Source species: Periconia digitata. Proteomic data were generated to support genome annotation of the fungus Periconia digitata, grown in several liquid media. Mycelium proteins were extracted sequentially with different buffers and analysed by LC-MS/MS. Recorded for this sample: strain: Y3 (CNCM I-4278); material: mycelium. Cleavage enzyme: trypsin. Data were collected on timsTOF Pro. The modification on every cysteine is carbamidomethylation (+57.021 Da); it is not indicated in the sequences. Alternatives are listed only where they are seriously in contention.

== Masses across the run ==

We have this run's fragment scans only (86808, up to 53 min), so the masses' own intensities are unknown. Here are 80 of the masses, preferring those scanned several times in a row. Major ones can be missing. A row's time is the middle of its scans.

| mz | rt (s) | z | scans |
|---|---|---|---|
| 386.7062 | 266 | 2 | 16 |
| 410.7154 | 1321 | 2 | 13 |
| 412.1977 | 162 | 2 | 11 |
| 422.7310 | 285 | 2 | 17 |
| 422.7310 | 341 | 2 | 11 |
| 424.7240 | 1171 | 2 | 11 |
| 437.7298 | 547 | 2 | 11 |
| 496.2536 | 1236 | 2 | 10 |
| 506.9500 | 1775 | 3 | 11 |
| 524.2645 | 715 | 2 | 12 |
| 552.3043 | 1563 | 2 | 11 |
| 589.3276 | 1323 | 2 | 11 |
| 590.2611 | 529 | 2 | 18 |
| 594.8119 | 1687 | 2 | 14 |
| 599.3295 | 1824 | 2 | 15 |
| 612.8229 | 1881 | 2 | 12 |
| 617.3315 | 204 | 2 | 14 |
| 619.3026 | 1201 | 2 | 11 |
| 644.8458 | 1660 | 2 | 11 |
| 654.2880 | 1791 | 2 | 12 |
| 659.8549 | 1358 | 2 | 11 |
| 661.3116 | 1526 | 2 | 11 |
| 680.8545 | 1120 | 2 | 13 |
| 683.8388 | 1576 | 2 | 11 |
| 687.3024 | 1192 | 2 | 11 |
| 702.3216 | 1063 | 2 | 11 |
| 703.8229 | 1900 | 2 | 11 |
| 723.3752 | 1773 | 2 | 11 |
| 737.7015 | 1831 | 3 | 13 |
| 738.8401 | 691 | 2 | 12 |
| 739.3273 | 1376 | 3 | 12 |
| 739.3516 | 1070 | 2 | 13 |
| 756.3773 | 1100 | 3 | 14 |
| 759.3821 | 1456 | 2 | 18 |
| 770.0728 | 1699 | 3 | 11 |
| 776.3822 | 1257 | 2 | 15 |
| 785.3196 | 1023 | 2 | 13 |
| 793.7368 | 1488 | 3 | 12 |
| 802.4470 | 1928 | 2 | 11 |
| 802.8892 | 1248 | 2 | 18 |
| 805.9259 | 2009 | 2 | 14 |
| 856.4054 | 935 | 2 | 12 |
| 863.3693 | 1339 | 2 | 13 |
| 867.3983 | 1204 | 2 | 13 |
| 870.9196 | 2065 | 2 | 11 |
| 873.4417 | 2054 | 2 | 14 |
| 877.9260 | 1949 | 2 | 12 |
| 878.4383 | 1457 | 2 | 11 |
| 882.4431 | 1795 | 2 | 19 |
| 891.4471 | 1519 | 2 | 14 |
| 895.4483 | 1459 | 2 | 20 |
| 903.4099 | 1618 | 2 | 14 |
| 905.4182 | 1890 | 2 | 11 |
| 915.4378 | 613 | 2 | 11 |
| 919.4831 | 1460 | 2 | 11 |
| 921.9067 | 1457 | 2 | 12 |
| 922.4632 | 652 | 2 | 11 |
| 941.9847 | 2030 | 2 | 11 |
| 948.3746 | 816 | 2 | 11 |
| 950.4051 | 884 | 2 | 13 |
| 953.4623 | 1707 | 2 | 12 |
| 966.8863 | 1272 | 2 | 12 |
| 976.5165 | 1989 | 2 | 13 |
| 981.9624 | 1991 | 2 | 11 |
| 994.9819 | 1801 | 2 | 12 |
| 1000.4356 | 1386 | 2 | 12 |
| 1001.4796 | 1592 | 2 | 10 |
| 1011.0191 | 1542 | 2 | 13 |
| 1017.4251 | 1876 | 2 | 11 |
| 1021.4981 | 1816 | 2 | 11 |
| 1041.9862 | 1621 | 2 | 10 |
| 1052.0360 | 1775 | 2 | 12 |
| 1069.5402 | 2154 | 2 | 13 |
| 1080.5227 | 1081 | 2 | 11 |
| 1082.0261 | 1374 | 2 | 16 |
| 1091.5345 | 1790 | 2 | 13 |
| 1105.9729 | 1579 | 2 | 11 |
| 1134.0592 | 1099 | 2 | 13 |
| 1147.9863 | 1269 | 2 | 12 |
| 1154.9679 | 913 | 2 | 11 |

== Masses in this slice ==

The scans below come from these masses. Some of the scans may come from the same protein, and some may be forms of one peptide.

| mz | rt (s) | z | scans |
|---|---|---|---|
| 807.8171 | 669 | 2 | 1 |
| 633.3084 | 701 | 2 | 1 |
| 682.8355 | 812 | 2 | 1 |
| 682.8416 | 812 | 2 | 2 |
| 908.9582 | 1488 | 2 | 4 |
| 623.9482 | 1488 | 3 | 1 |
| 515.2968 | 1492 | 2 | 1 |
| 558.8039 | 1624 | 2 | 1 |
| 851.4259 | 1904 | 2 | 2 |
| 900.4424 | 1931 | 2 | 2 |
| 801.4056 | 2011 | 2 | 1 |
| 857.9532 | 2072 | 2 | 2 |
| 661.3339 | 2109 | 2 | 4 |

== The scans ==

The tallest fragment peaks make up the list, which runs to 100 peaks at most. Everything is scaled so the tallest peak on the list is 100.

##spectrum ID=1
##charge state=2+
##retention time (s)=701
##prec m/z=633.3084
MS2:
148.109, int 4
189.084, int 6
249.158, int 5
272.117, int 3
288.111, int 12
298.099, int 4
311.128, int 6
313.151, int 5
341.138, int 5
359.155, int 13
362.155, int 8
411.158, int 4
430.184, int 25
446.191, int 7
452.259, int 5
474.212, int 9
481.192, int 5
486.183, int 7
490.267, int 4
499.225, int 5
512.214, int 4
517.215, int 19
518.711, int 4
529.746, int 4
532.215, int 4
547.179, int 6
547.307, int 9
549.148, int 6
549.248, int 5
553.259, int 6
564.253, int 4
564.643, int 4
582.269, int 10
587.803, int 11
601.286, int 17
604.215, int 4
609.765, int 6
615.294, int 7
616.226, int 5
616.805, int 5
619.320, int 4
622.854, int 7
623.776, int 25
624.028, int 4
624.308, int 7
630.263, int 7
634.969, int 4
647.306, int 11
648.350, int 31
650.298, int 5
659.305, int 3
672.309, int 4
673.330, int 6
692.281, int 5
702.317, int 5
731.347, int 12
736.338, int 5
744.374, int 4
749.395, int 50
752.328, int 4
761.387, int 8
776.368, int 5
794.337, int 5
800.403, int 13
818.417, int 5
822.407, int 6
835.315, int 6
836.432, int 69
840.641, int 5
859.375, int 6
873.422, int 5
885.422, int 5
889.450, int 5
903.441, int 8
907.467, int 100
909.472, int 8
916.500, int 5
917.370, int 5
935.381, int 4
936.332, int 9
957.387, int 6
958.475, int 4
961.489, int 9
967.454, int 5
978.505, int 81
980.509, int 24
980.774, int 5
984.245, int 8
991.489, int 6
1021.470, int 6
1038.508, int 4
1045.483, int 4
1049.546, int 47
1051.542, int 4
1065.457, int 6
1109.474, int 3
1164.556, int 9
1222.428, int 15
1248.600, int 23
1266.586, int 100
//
Sequence: TDAAASTTSEALK
How sure: 0.99
Peak identities: y5 547.307; y6 648.350; y7 749.395; y8 836.432; y9 907.467; y10 978.505; y11 1049.546; y12 1164.556; b4 359.155; b5 430.184; b6 517.215; b10 935.381; y8-H2O 818.417; y9-H2O 889.450; y10-NH3 961.489; b4-H2O 341.138; b10-H2O 917.370; a2 189.084; parent-H2O++ 624.308

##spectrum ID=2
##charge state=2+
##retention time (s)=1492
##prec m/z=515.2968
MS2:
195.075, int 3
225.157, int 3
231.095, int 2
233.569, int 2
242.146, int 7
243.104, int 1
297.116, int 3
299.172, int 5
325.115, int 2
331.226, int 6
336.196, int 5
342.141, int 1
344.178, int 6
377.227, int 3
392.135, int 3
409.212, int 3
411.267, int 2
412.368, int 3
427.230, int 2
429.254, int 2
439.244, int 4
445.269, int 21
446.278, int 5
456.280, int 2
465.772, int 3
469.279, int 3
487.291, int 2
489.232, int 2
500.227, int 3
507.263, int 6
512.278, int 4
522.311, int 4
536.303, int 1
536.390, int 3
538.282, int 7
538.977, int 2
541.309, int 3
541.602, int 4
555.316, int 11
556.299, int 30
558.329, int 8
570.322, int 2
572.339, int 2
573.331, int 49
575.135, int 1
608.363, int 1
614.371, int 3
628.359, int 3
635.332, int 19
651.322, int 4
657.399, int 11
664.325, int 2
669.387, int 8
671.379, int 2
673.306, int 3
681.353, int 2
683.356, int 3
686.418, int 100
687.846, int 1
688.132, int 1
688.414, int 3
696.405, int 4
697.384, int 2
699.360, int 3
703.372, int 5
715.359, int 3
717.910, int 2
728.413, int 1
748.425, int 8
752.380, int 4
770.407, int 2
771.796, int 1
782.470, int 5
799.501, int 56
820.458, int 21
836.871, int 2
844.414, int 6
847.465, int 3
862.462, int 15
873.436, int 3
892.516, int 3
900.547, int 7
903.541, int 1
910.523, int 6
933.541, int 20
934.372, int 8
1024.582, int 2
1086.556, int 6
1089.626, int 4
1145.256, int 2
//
Sequence: ETILQNALK
How sure: 0.99
Peak identities: y3 331.226; y4 445.269; y5 573.331; y6 686.418; y7 799.501; y8 900.547; b2 231.095; b3 344.178; b6 699.360; b7 770.407; y5-NH3 556.299; y6-NH3 669.387; y7-NH3 782.470; b4-H2O 439.244; b6-H2O 681.353; b7-H2O 752.380; int(LQ) 242.146; int(LQNA) 427.230; int(TILQ) 456.280

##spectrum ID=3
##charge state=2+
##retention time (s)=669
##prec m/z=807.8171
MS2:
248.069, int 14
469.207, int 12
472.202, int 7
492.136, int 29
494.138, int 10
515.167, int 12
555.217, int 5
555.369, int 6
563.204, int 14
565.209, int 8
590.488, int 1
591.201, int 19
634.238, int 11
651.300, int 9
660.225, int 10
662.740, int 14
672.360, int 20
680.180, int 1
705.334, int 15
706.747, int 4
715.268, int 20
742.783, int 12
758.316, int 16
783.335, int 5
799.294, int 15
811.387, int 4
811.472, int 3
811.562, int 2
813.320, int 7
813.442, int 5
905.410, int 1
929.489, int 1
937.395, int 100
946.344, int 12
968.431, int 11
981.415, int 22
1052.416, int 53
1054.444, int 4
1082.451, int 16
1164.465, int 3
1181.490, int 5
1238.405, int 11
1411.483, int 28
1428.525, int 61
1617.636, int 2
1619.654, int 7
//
Sequence: SVSCEDPGNDEYSR
How sure: 0.85
Alternative assignments: another sequence or form (0.15)
Peak identities: y6 783.335; y8 937.395; y8++ 469.207; y9 1052.416; y10 1181.490; y12 1428.525; b5 563.204; b9 946.344; y10-NH3 1164.465; y11-NH3++ 662.740; y12-NH3 1411.483; b6-H2O 660.225; parent-NH3++ 799.294; int(SC) 248.069; int(SCED) 492.136

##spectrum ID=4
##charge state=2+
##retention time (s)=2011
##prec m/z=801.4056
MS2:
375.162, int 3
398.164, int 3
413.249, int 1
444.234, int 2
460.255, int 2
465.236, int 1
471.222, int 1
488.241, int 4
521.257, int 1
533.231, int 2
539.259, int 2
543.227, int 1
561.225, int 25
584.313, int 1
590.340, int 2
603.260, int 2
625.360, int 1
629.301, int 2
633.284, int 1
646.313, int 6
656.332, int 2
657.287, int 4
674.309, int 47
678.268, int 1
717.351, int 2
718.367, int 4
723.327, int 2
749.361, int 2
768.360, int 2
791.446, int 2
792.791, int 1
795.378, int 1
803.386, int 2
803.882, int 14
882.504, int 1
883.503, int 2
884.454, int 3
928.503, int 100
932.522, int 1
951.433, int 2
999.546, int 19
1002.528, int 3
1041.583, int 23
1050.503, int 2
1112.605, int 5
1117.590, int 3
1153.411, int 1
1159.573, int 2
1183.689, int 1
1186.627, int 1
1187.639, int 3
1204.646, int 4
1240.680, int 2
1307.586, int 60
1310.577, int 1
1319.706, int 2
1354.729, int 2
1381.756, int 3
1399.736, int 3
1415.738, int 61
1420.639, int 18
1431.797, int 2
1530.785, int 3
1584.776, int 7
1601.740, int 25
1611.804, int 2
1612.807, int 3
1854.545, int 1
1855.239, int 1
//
Sequence: ADPNYIPIESDVLR
How sure: 0.90
Peak identities: y6 718.367; y8 928.503; y9 1041.583; y10 1204.646; y12 1415.738; b4 398.164; b5 561.225; b6 674.309; y10-H2O 1186.627; b6-NH3 657.287; a5 533.231; a6 646.313; int(PNY) 375.162

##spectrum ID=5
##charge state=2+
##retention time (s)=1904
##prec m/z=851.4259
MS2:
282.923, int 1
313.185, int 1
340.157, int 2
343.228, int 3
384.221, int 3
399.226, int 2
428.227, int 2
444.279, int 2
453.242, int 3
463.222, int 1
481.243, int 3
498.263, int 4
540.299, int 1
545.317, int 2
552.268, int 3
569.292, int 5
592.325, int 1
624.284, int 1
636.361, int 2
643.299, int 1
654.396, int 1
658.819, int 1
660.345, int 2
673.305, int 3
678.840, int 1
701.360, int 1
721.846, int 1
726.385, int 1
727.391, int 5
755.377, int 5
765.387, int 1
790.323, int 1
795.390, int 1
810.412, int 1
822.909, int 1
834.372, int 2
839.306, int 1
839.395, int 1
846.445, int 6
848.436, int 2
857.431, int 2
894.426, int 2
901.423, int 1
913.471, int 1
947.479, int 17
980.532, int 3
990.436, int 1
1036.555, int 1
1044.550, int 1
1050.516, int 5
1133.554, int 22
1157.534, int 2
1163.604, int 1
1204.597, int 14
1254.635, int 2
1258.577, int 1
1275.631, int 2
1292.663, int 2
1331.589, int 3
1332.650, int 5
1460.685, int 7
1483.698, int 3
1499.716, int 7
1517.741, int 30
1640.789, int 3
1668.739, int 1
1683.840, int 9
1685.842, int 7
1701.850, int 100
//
Sequence: AIGQGAAWTWDTTPVK
How sure: 0.99
Peak identities: y3 343.228; y4 444.279; y6 660.345; y8 947.479; y9 1133.554; y10 1204.597; y11 1275.631; y12 1332.650; y14 1517.741; b6 498.263; b7 569.292; b8 755.377; b11 1157.534; b12 1258.577; y13-H2O++ 721.846; y14-H2O 1499.716; b6-NH3 481.243; b7-NH3 552.268; b9-NH3 839.395; parent 1701.850

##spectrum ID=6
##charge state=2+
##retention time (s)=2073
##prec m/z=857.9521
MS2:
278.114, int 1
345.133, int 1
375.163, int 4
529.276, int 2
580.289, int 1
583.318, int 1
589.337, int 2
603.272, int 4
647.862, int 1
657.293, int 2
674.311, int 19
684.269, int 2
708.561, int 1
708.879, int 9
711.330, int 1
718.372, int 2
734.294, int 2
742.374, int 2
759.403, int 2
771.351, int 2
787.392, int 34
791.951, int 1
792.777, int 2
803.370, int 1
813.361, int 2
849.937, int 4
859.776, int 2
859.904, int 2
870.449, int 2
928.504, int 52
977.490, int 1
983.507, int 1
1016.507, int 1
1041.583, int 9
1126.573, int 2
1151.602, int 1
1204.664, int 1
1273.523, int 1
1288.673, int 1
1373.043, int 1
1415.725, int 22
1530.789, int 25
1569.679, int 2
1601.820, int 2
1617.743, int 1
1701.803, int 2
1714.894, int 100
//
Compared with scan 4, the neutral mass is about 113.09 Da heavier. The peaks in common include that scan's y6, y8, y9, y10 and y12. Shifted by that mass: scan 4's b5 to 674.311 (b6 here), b6 to 787.392 (b7 here).
Sequence: IADPNYIPIESDVLR
How sure: 0.99
Peak identities: y5 589.337; y6 718.372; y8 928.504; y9 1041.583; y10 1204.664; y12 1415.725; y13 1530.789; y14 1601.820; b6 674.311; b7 787.392; b10 1126.573; b6-NH3 657.293; a7 759.403; parent 1714.894; int(NY) 278.114; int(PNY) 375.163

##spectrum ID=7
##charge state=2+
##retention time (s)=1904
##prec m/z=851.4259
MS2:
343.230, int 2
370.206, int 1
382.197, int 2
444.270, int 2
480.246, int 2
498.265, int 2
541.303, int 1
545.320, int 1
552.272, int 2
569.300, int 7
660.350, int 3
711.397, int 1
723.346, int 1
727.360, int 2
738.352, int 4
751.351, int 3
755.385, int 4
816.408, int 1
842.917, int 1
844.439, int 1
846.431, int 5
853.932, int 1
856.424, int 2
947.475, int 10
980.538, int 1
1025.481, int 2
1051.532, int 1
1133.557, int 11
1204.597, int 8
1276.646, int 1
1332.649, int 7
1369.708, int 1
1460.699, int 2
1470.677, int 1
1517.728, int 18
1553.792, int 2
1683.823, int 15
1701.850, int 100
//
Same precursor as scan 5 and at about the same time. Shared peaks include scan 5's b8, y3, y6, y8, y9, y10, y12 and y14.
Sequence: AIGQGAAWTWDTTPVK
How sure: 0.99
Peak identities: y3 343.230; y5 545.320; y6 660.350; y7 846.431; y8 947.475; y9 1133.557; y10 1204.597; y12 1332.649; y13 1460.699; y14 1517.728; b4 370.206; b6 498.265; b7 569.300; b8 755.385; b9 856.424; b6-H2O 480.246; b7-NH3 552.272; b8-NH3 738.352; b10-NH3 1025.481; a7 541.303; parent-NH3++ 842.917; parent 1701.850

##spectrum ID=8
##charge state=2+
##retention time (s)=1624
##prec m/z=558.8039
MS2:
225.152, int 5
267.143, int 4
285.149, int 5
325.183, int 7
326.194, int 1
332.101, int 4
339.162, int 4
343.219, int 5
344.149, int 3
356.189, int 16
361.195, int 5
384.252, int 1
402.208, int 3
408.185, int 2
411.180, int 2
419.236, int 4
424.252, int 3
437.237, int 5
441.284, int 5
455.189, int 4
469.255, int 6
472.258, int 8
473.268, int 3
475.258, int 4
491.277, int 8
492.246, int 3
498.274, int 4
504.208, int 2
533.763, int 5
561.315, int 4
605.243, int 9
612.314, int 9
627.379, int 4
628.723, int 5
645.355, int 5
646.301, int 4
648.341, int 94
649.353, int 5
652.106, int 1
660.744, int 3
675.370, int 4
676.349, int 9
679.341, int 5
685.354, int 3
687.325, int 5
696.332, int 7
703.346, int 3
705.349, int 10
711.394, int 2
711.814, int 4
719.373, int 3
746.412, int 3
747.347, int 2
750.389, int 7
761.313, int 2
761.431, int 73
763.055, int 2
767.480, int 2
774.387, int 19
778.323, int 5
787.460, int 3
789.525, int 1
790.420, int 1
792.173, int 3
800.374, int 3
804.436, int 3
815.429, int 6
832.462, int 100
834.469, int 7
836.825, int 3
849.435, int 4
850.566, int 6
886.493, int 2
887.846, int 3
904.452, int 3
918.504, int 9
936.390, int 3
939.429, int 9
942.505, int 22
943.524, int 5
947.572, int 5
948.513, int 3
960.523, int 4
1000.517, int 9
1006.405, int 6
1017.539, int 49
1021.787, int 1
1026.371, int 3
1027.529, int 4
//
Sequence: VGQAISSIWR
How sure: 0.99
Peak identities: y2 361.195; y4 561.315; y5 648.341; y6 761.431; y7 832.462; y8 960.523; y9 1017.539; b3 285.149; b4 356.189; b9 942.505; y7-NH3 815.429; y8-NH3++ 472.258; y9-NH3 1000.517; b3-H2O 267.143; b4-NH3 339.162

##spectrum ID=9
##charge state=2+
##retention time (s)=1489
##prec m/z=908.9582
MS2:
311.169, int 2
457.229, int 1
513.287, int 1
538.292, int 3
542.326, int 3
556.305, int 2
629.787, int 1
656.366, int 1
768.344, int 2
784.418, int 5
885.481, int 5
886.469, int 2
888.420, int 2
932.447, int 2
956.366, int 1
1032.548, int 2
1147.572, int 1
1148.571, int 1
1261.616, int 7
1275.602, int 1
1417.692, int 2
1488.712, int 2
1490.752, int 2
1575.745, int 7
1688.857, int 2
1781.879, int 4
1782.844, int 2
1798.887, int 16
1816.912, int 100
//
Sequence: QLSAGVNDFTQNPAVQK
How sure: 0.99
Peak identities: y5 542.326; y6 656.366; y7 784.418; y8 885.481; y9 1032.548; y10 1147.572; y11 1261.616; y13 1417.692; y15 1575.745; y16 1688.857; b6 556.305; b9 932.447; b12 1275.602; b3-H2O 311.169; b6-H2O 538.292; b8-NH3 768.344; parent 1816.912; y10 isotope 1148.571

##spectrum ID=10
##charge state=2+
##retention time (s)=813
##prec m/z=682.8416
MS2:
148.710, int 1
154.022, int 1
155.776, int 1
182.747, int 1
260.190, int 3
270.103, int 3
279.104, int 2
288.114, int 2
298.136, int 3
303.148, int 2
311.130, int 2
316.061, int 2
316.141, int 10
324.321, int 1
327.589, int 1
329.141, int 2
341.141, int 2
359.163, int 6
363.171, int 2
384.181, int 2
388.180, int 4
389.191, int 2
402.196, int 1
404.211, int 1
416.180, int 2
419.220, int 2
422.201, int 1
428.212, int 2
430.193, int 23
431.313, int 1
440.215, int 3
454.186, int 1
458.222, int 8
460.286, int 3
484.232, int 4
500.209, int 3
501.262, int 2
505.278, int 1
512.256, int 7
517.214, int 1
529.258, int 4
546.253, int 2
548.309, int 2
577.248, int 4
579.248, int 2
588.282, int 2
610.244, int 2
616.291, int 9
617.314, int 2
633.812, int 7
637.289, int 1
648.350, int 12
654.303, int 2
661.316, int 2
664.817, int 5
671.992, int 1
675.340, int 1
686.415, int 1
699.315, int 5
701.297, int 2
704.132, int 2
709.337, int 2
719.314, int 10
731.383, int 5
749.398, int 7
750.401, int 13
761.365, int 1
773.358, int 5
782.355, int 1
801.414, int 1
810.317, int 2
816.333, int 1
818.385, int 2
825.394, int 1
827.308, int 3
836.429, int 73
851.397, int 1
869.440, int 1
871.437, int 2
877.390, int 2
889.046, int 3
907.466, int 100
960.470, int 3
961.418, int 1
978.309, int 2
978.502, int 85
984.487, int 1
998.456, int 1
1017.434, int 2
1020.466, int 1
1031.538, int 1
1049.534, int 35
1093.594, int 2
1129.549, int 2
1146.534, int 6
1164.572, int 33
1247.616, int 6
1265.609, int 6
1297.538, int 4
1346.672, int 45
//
Against scan 1, the neutral mass is about 99.07 Da heavier. Shared peaks include that scan's y6, y7, y8, y9, y10, y11 and y12. Moved by the same mass: scan 1's b4 to 458.222 (b5 here), b5 to 529.258 (b6 here), b6 to 616.291 (b7 here).
Sequence: VTDAAASTTSEALK
How sure: 0.99
Peak identities: y6 648.350; y7 749.398; y8 836.429; y9 907.466; y10 978.502; y11 1049.534; y12 1164.572; y13 1265.609; b5 458.222; b6 529.258; b7 616.291; b9 818.385; y7-H2O 731.383; y11-H2O 1031.538; y13-H2O 1247.616; b3-H2O 298.136; b5-H2O 440.215; a6 501.262; int(TDA) 288.114; int(DAAA) 329.141

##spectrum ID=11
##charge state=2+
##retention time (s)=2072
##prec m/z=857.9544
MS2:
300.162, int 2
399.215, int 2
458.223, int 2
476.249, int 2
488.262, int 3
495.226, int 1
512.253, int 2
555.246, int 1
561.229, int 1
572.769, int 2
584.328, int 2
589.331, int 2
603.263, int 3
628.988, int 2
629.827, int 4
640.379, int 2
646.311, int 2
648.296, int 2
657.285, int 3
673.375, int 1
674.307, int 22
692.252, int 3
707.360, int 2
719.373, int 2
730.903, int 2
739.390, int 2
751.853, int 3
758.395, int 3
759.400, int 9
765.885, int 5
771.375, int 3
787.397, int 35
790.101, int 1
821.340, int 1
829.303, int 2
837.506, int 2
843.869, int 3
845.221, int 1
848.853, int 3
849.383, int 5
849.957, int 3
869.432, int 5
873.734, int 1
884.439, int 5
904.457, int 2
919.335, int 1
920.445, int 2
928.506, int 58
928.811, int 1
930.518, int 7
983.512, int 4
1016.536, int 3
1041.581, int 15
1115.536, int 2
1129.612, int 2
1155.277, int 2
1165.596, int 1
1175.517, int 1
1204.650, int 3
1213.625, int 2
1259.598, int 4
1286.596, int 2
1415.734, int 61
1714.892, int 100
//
Same precursor as scan 6 and at about the same time. The peaks in common include that scan's b6, b7, y5, y8, y9, y10 and y12.
Sequence: IADPNYIPIESDVLR
How sure: 0.99
Peak identities: y5 589.331; y8 928.506; y9 1041.581; y10 1204.650; y12 1415.734; y13++ 765.885; b6 674.307; b7 787.397; b8 884.439; b11 1213.625; b6-NH3 657.285; a6 646.311; a7 759.400; parent 1714.892

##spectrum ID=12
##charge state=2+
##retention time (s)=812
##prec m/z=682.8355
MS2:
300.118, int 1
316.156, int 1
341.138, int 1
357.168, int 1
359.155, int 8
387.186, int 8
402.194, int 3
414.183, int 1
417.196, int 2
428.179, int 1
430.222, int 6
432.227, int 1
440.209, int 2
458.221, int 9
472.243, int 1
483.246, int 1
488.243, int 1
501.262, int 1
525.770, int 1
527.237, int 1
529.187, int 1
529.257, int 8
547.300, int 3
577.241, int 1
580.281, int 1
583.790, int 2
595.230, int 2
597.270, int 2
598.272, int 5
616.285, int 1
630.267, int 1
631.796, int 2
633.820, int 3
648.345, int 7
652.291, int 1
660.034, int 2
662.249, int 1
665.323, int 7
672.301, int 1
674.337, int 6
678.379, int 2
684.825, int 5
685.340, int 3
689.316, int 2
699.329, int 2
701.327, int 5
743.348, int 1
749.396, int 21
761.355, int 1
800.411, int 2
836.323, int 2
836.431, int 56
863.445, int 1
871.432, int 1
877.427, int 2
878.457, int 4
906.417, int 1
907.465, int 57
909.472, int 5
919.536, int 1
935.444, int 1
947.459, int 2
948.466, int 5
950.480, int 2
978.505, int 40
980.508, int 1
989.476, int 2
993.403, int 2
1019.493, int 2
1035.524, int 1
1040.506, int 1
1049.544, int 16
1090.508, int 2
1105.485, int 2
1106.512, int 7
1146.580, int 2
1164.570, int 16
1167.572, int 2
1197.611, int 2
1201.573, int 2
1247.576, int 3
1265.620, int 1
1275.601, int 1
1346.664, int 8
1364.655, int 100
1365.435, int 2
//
The same precursor as scan 10 and at about the same time. Recurring here: that scan's y6, y7, y8, y9, y10, y11, y12 and y13.
Sequence: VTDAAASTTSEALK
How sure: 0.90
Peak identities: y5 547.300; y6 648.345; y7 749.396; y8 836.431; y9 907.465; y10 978.505; y11 1049.544; y12 1164.570; y13 1265.620; b3 316.156; b4 387.186; b5 458.221; b6 529.257; b7 616.285; b12 1105.485; y12-H2O 1146.580; b5-H2O 440.209; b7-H2O 598.272; b8-H2O 699.329; a6 501.262; parent-NH3++ 674.337; int(TDAA) 359.155

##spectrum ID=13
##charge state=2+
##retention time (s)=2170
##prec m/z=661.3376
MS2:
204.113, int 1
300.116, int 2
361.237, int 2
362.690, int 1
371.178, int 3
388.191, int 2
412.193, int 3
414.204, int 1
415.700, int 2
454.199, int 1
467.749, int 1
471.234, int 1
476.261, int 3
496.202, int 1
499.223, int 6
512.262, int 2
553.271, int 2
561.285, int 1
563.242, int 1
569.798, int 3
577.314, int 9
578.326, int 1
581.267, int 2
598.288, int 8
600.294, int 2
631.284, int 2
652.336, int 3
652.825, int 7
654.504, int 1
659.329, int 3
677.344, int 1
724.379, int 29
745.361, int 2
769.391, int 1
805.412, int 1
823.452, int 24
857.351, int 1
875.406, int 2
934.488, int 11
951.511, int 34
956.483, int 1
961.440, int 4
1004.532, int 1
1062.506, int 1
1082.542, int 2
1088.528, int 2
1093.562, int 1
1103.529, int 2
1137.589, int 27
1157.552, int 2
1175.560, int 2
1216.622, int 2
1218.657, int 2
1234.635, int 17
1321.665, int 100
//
Sequence: SPWQVFTDTLK
How sure: 0.99
Peak identities: y3 361.237; y5 577.314; y6 724.379; y6++ 362.690; y7 823.452; y8 951.511; y8++ 476.261; y9 1137.589; y10 1234.635; b3 371.178; b4 499.223; b5 598.288; b6 745.361; b8 961.440; b9 1062.506; b10 1175.560; y8-NH3 934.488; y8-NH3++ 467.749; y10-H2O 1216.622; b5-NH3 581.267; b10-H2O 1157.552; a4 471.234; parent-H2O++ 652.336; parent-NH3++ 652.825; parent 1321.665; int(PWQ) 412.193

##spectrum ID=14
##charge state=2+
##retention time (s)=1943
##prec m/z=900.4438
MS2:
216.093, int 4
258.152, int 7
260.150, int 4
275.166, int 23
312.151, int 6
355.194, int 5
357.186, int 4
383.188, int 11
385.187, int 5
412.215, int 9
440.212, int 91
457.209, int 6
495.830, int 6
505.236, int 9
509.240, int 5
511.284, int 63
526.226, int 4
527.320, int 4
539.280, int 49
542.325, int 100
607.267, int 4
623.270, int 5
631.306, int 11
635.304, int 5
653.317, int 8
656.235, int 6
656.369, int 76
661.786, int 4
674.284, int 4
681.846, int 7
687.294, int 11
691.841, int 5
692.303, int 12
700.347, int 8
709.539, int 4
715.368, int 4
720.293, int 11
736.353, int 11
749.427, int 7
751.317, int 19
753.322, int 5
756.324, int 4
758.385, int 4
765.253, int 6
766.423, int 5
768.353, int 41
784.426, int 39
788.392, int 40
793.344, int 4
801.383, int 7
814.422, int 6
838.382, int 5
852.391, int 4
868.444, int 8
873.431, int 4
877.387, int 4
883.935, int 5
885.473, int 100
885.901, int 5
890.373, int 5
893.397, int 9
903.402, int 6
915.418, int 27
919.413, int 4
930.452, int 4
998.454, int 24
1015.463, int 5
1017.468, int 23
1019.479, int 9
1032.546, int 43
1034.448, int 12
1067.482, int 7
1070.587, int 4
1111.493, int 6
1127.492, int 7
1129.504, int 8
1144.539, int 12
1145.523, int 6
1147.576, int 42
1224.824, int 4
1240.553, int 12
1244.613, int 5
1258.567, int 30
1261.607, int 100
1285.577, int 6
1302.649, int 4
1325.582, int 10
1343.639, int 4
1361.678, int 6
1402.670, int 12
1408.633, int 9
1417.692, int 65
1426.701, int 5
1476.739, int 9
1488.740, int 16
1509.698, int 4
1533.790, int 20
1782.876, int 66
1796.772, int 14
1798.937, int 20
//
Against scan 9, this peptide measures about 17.03 Da lighter. The peaks in common include scan 9's y5, y6, y7, y8, y9, y10, y11 and y13. Shifted by that mass: that scan's b6 to 539.280, b9 to 915.418, b12 to 1258.567.
Sequence: (-17.03)-QLSAGVNDFTQNPAVQK
How sure: 0.99
Peak identities: y2 275.166; y5 542.325; y6 656.369; y7 784.426; y8 885.473; y9 1032.546; y10 1147.576; y11 1261.607; y11++ 631.306; y13 1417.692; y14 1488.740; y15++ 788.392; b3 312.151; b4 383.188; b5 440.212; b6 539.280; b7 653.317; b8 768.353; b9 915.418; b11 1144.539; b12 1258.567; y8-NH3 868.444; y11-NH3 1244.613; y12-NH3 1343.639; y13-H2O++ 700.347; y14-NH3++ 736.353; b7-H2O 635.304; b8-NH3 751.317; b10-H2O 998.454; b11-NH3 1127.492; b12-H2O 1240.553; b14-H2O 1408.633; a4 355.194; a5 412.215; a6 511.284

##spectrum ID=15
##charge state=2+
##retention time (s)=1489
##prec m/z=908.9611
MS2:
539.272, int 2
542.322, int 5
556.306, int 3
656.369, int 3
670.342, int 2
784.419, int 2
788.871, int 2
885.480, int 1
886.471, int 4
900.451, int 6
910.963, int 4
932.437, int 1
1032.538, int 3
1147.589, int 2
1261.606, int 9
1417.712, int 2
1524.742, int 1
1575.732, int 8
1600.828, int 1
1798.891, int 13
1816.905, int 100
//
Same precursor as scan 9 and at about the same time. Recurring here: that scan's y6, y7, y8, y9, y10, y11, y13 and y15.
Sequence: QLSAGVNDFTQNPAVQK
How sure: 0.99
Peak identities: y5 542.322; y6 656.369; y7 784.419; y8 885.480; y9 1032.538; y10 1147.589; y11 1261.606; y13 1417.712; y15 1575.732; b6 556.306; b7 670.342; b9 932.437; b6-NH3 539.272; b15-H2O 1524.742; parent-NH3++ 900.451; parent 1816.905

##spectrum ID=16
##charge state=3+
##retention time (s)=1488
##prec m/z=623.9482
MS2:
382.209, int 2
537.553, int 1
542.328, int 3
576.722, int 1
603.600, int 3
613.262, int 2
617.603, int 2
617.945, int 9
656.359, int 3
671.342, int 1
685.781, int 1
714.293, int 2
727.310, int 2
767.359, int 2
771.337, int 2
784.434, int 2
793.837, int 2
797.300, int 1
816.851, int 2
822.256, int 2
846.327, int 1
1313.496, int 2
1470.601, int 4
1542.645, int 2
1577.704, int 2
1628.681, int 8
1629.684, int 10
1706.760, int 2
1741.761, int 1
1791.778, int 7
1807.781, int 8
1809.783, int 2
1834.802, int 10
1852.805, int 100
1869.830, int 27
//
Sequence: QLSAGVNDFTQNPAVQK, carrying an iron(III) ion in place of three protons (+52.911 Da) at an undetermined site
How sure: 0.40
Alternative assignments: another sequence or form (0.60)
Peak identities: y5 542.328; y7 784.434; y13 1470.601; y14++ 771.337; y15 1628.681; y16 1741.761; y13-NH3++ 727.310; b4-H2O 382.209; parent-H2O+++ 617.945; parent 1869.830; y15 isotope 1629.684

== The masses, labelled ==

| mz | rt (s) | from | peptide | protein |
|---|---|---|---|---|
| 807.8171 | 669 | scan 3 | SVSCEDPGNDEYSR | Guanine nucleotide binding protein, alpha subunit (A0A9W4XV53) |
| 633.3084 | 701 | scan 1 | TDAAASTTSEALK | Mitochondrial import inner membrane translocase subunit TIM44 (A0A9W4U5B5) |
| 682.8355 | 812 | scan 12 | VTDAAASTTSEALK | Mitochondrial import inner membrane translocase subunit TIM44 (A0A9W4U5B5) |
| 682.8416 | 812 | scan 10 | VTDAAASTTSEALK | Mitochondrial import inner membrane translocase subunit TIM44 (A0A9W4U5B5) |
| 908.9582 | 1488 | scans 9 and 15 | QLSAGVNDFTQNPAVQK | Mitochondrial import inner membrane translocase subunit TIM44 (A0A9W4U5B5) |
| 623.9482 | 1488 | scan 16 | QLSAGVNDFTQNPAVQK + an iron(III) ion in place of three protons (+52.911 Da) (site open) (only a guess) | Mitochondrial import inner membrane translocase subunit TIM44 (A0A9W4U5B5), if the peptide is right |
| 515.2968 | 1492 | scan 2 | ETILQNALK | Guanine nucleotide binding protein, alpha subunit (A0A9W4XV53) |
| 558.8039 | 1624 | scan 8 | VGQAISSIWR | Guanine nucleotide binding protein, alpha subunit (A0A9W4XV53) |
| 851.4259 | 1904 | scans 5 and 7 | AIGQGAAWTWDTTPVK | Mitochondrial import inner membrane translocase subunit TIM44 (A0A9W4U5B5) |
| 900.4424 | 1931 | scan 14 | (-17.03)-QLSAGVNDFTQNPAVQK | Mitochondrial import inner membrane translocase subunit TIM44 (A0A9W4U5B5) |
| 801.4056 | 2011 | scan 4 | ADPNYIPIESDVLR | Guanine nucleotide binding protein, alpha subunit (A0A9W4XV53) |
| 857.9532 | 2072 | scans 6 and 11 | IADPNYIPIESDVLR | Guanine nucleotide binding protein, alpha subunit (A0A9W4XV53) |
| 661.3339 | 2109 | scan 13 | SPWQVFTDTLK | Mitochondrial import inner membrane translocase subunit TIM44 (A0A9W4U5B5) |

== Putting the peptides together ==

- Scans 1, 5, 7, 9, 10, 12, 13, 14 and 15: 5 peptides of Mitochondrial import inner membrane translocase subunit TIM44 (PDIGIT_LOCUS960, A0A9W4U5B5). These scans cover residues 214-224, 239-255, 263-276 and 281-296 of its 599 residues. Scan 16 may belong here too.
- Scans 2, 3, 4, 6, 8 and 11: 5 peptides of Guanine nucleotide binding protein, alpha subunit (PDIGIT_LOCUS7111, A0A9W4XV53). These scans cover residues 94-107, 126-135, 165-179 and 359-367 of its 372 residues.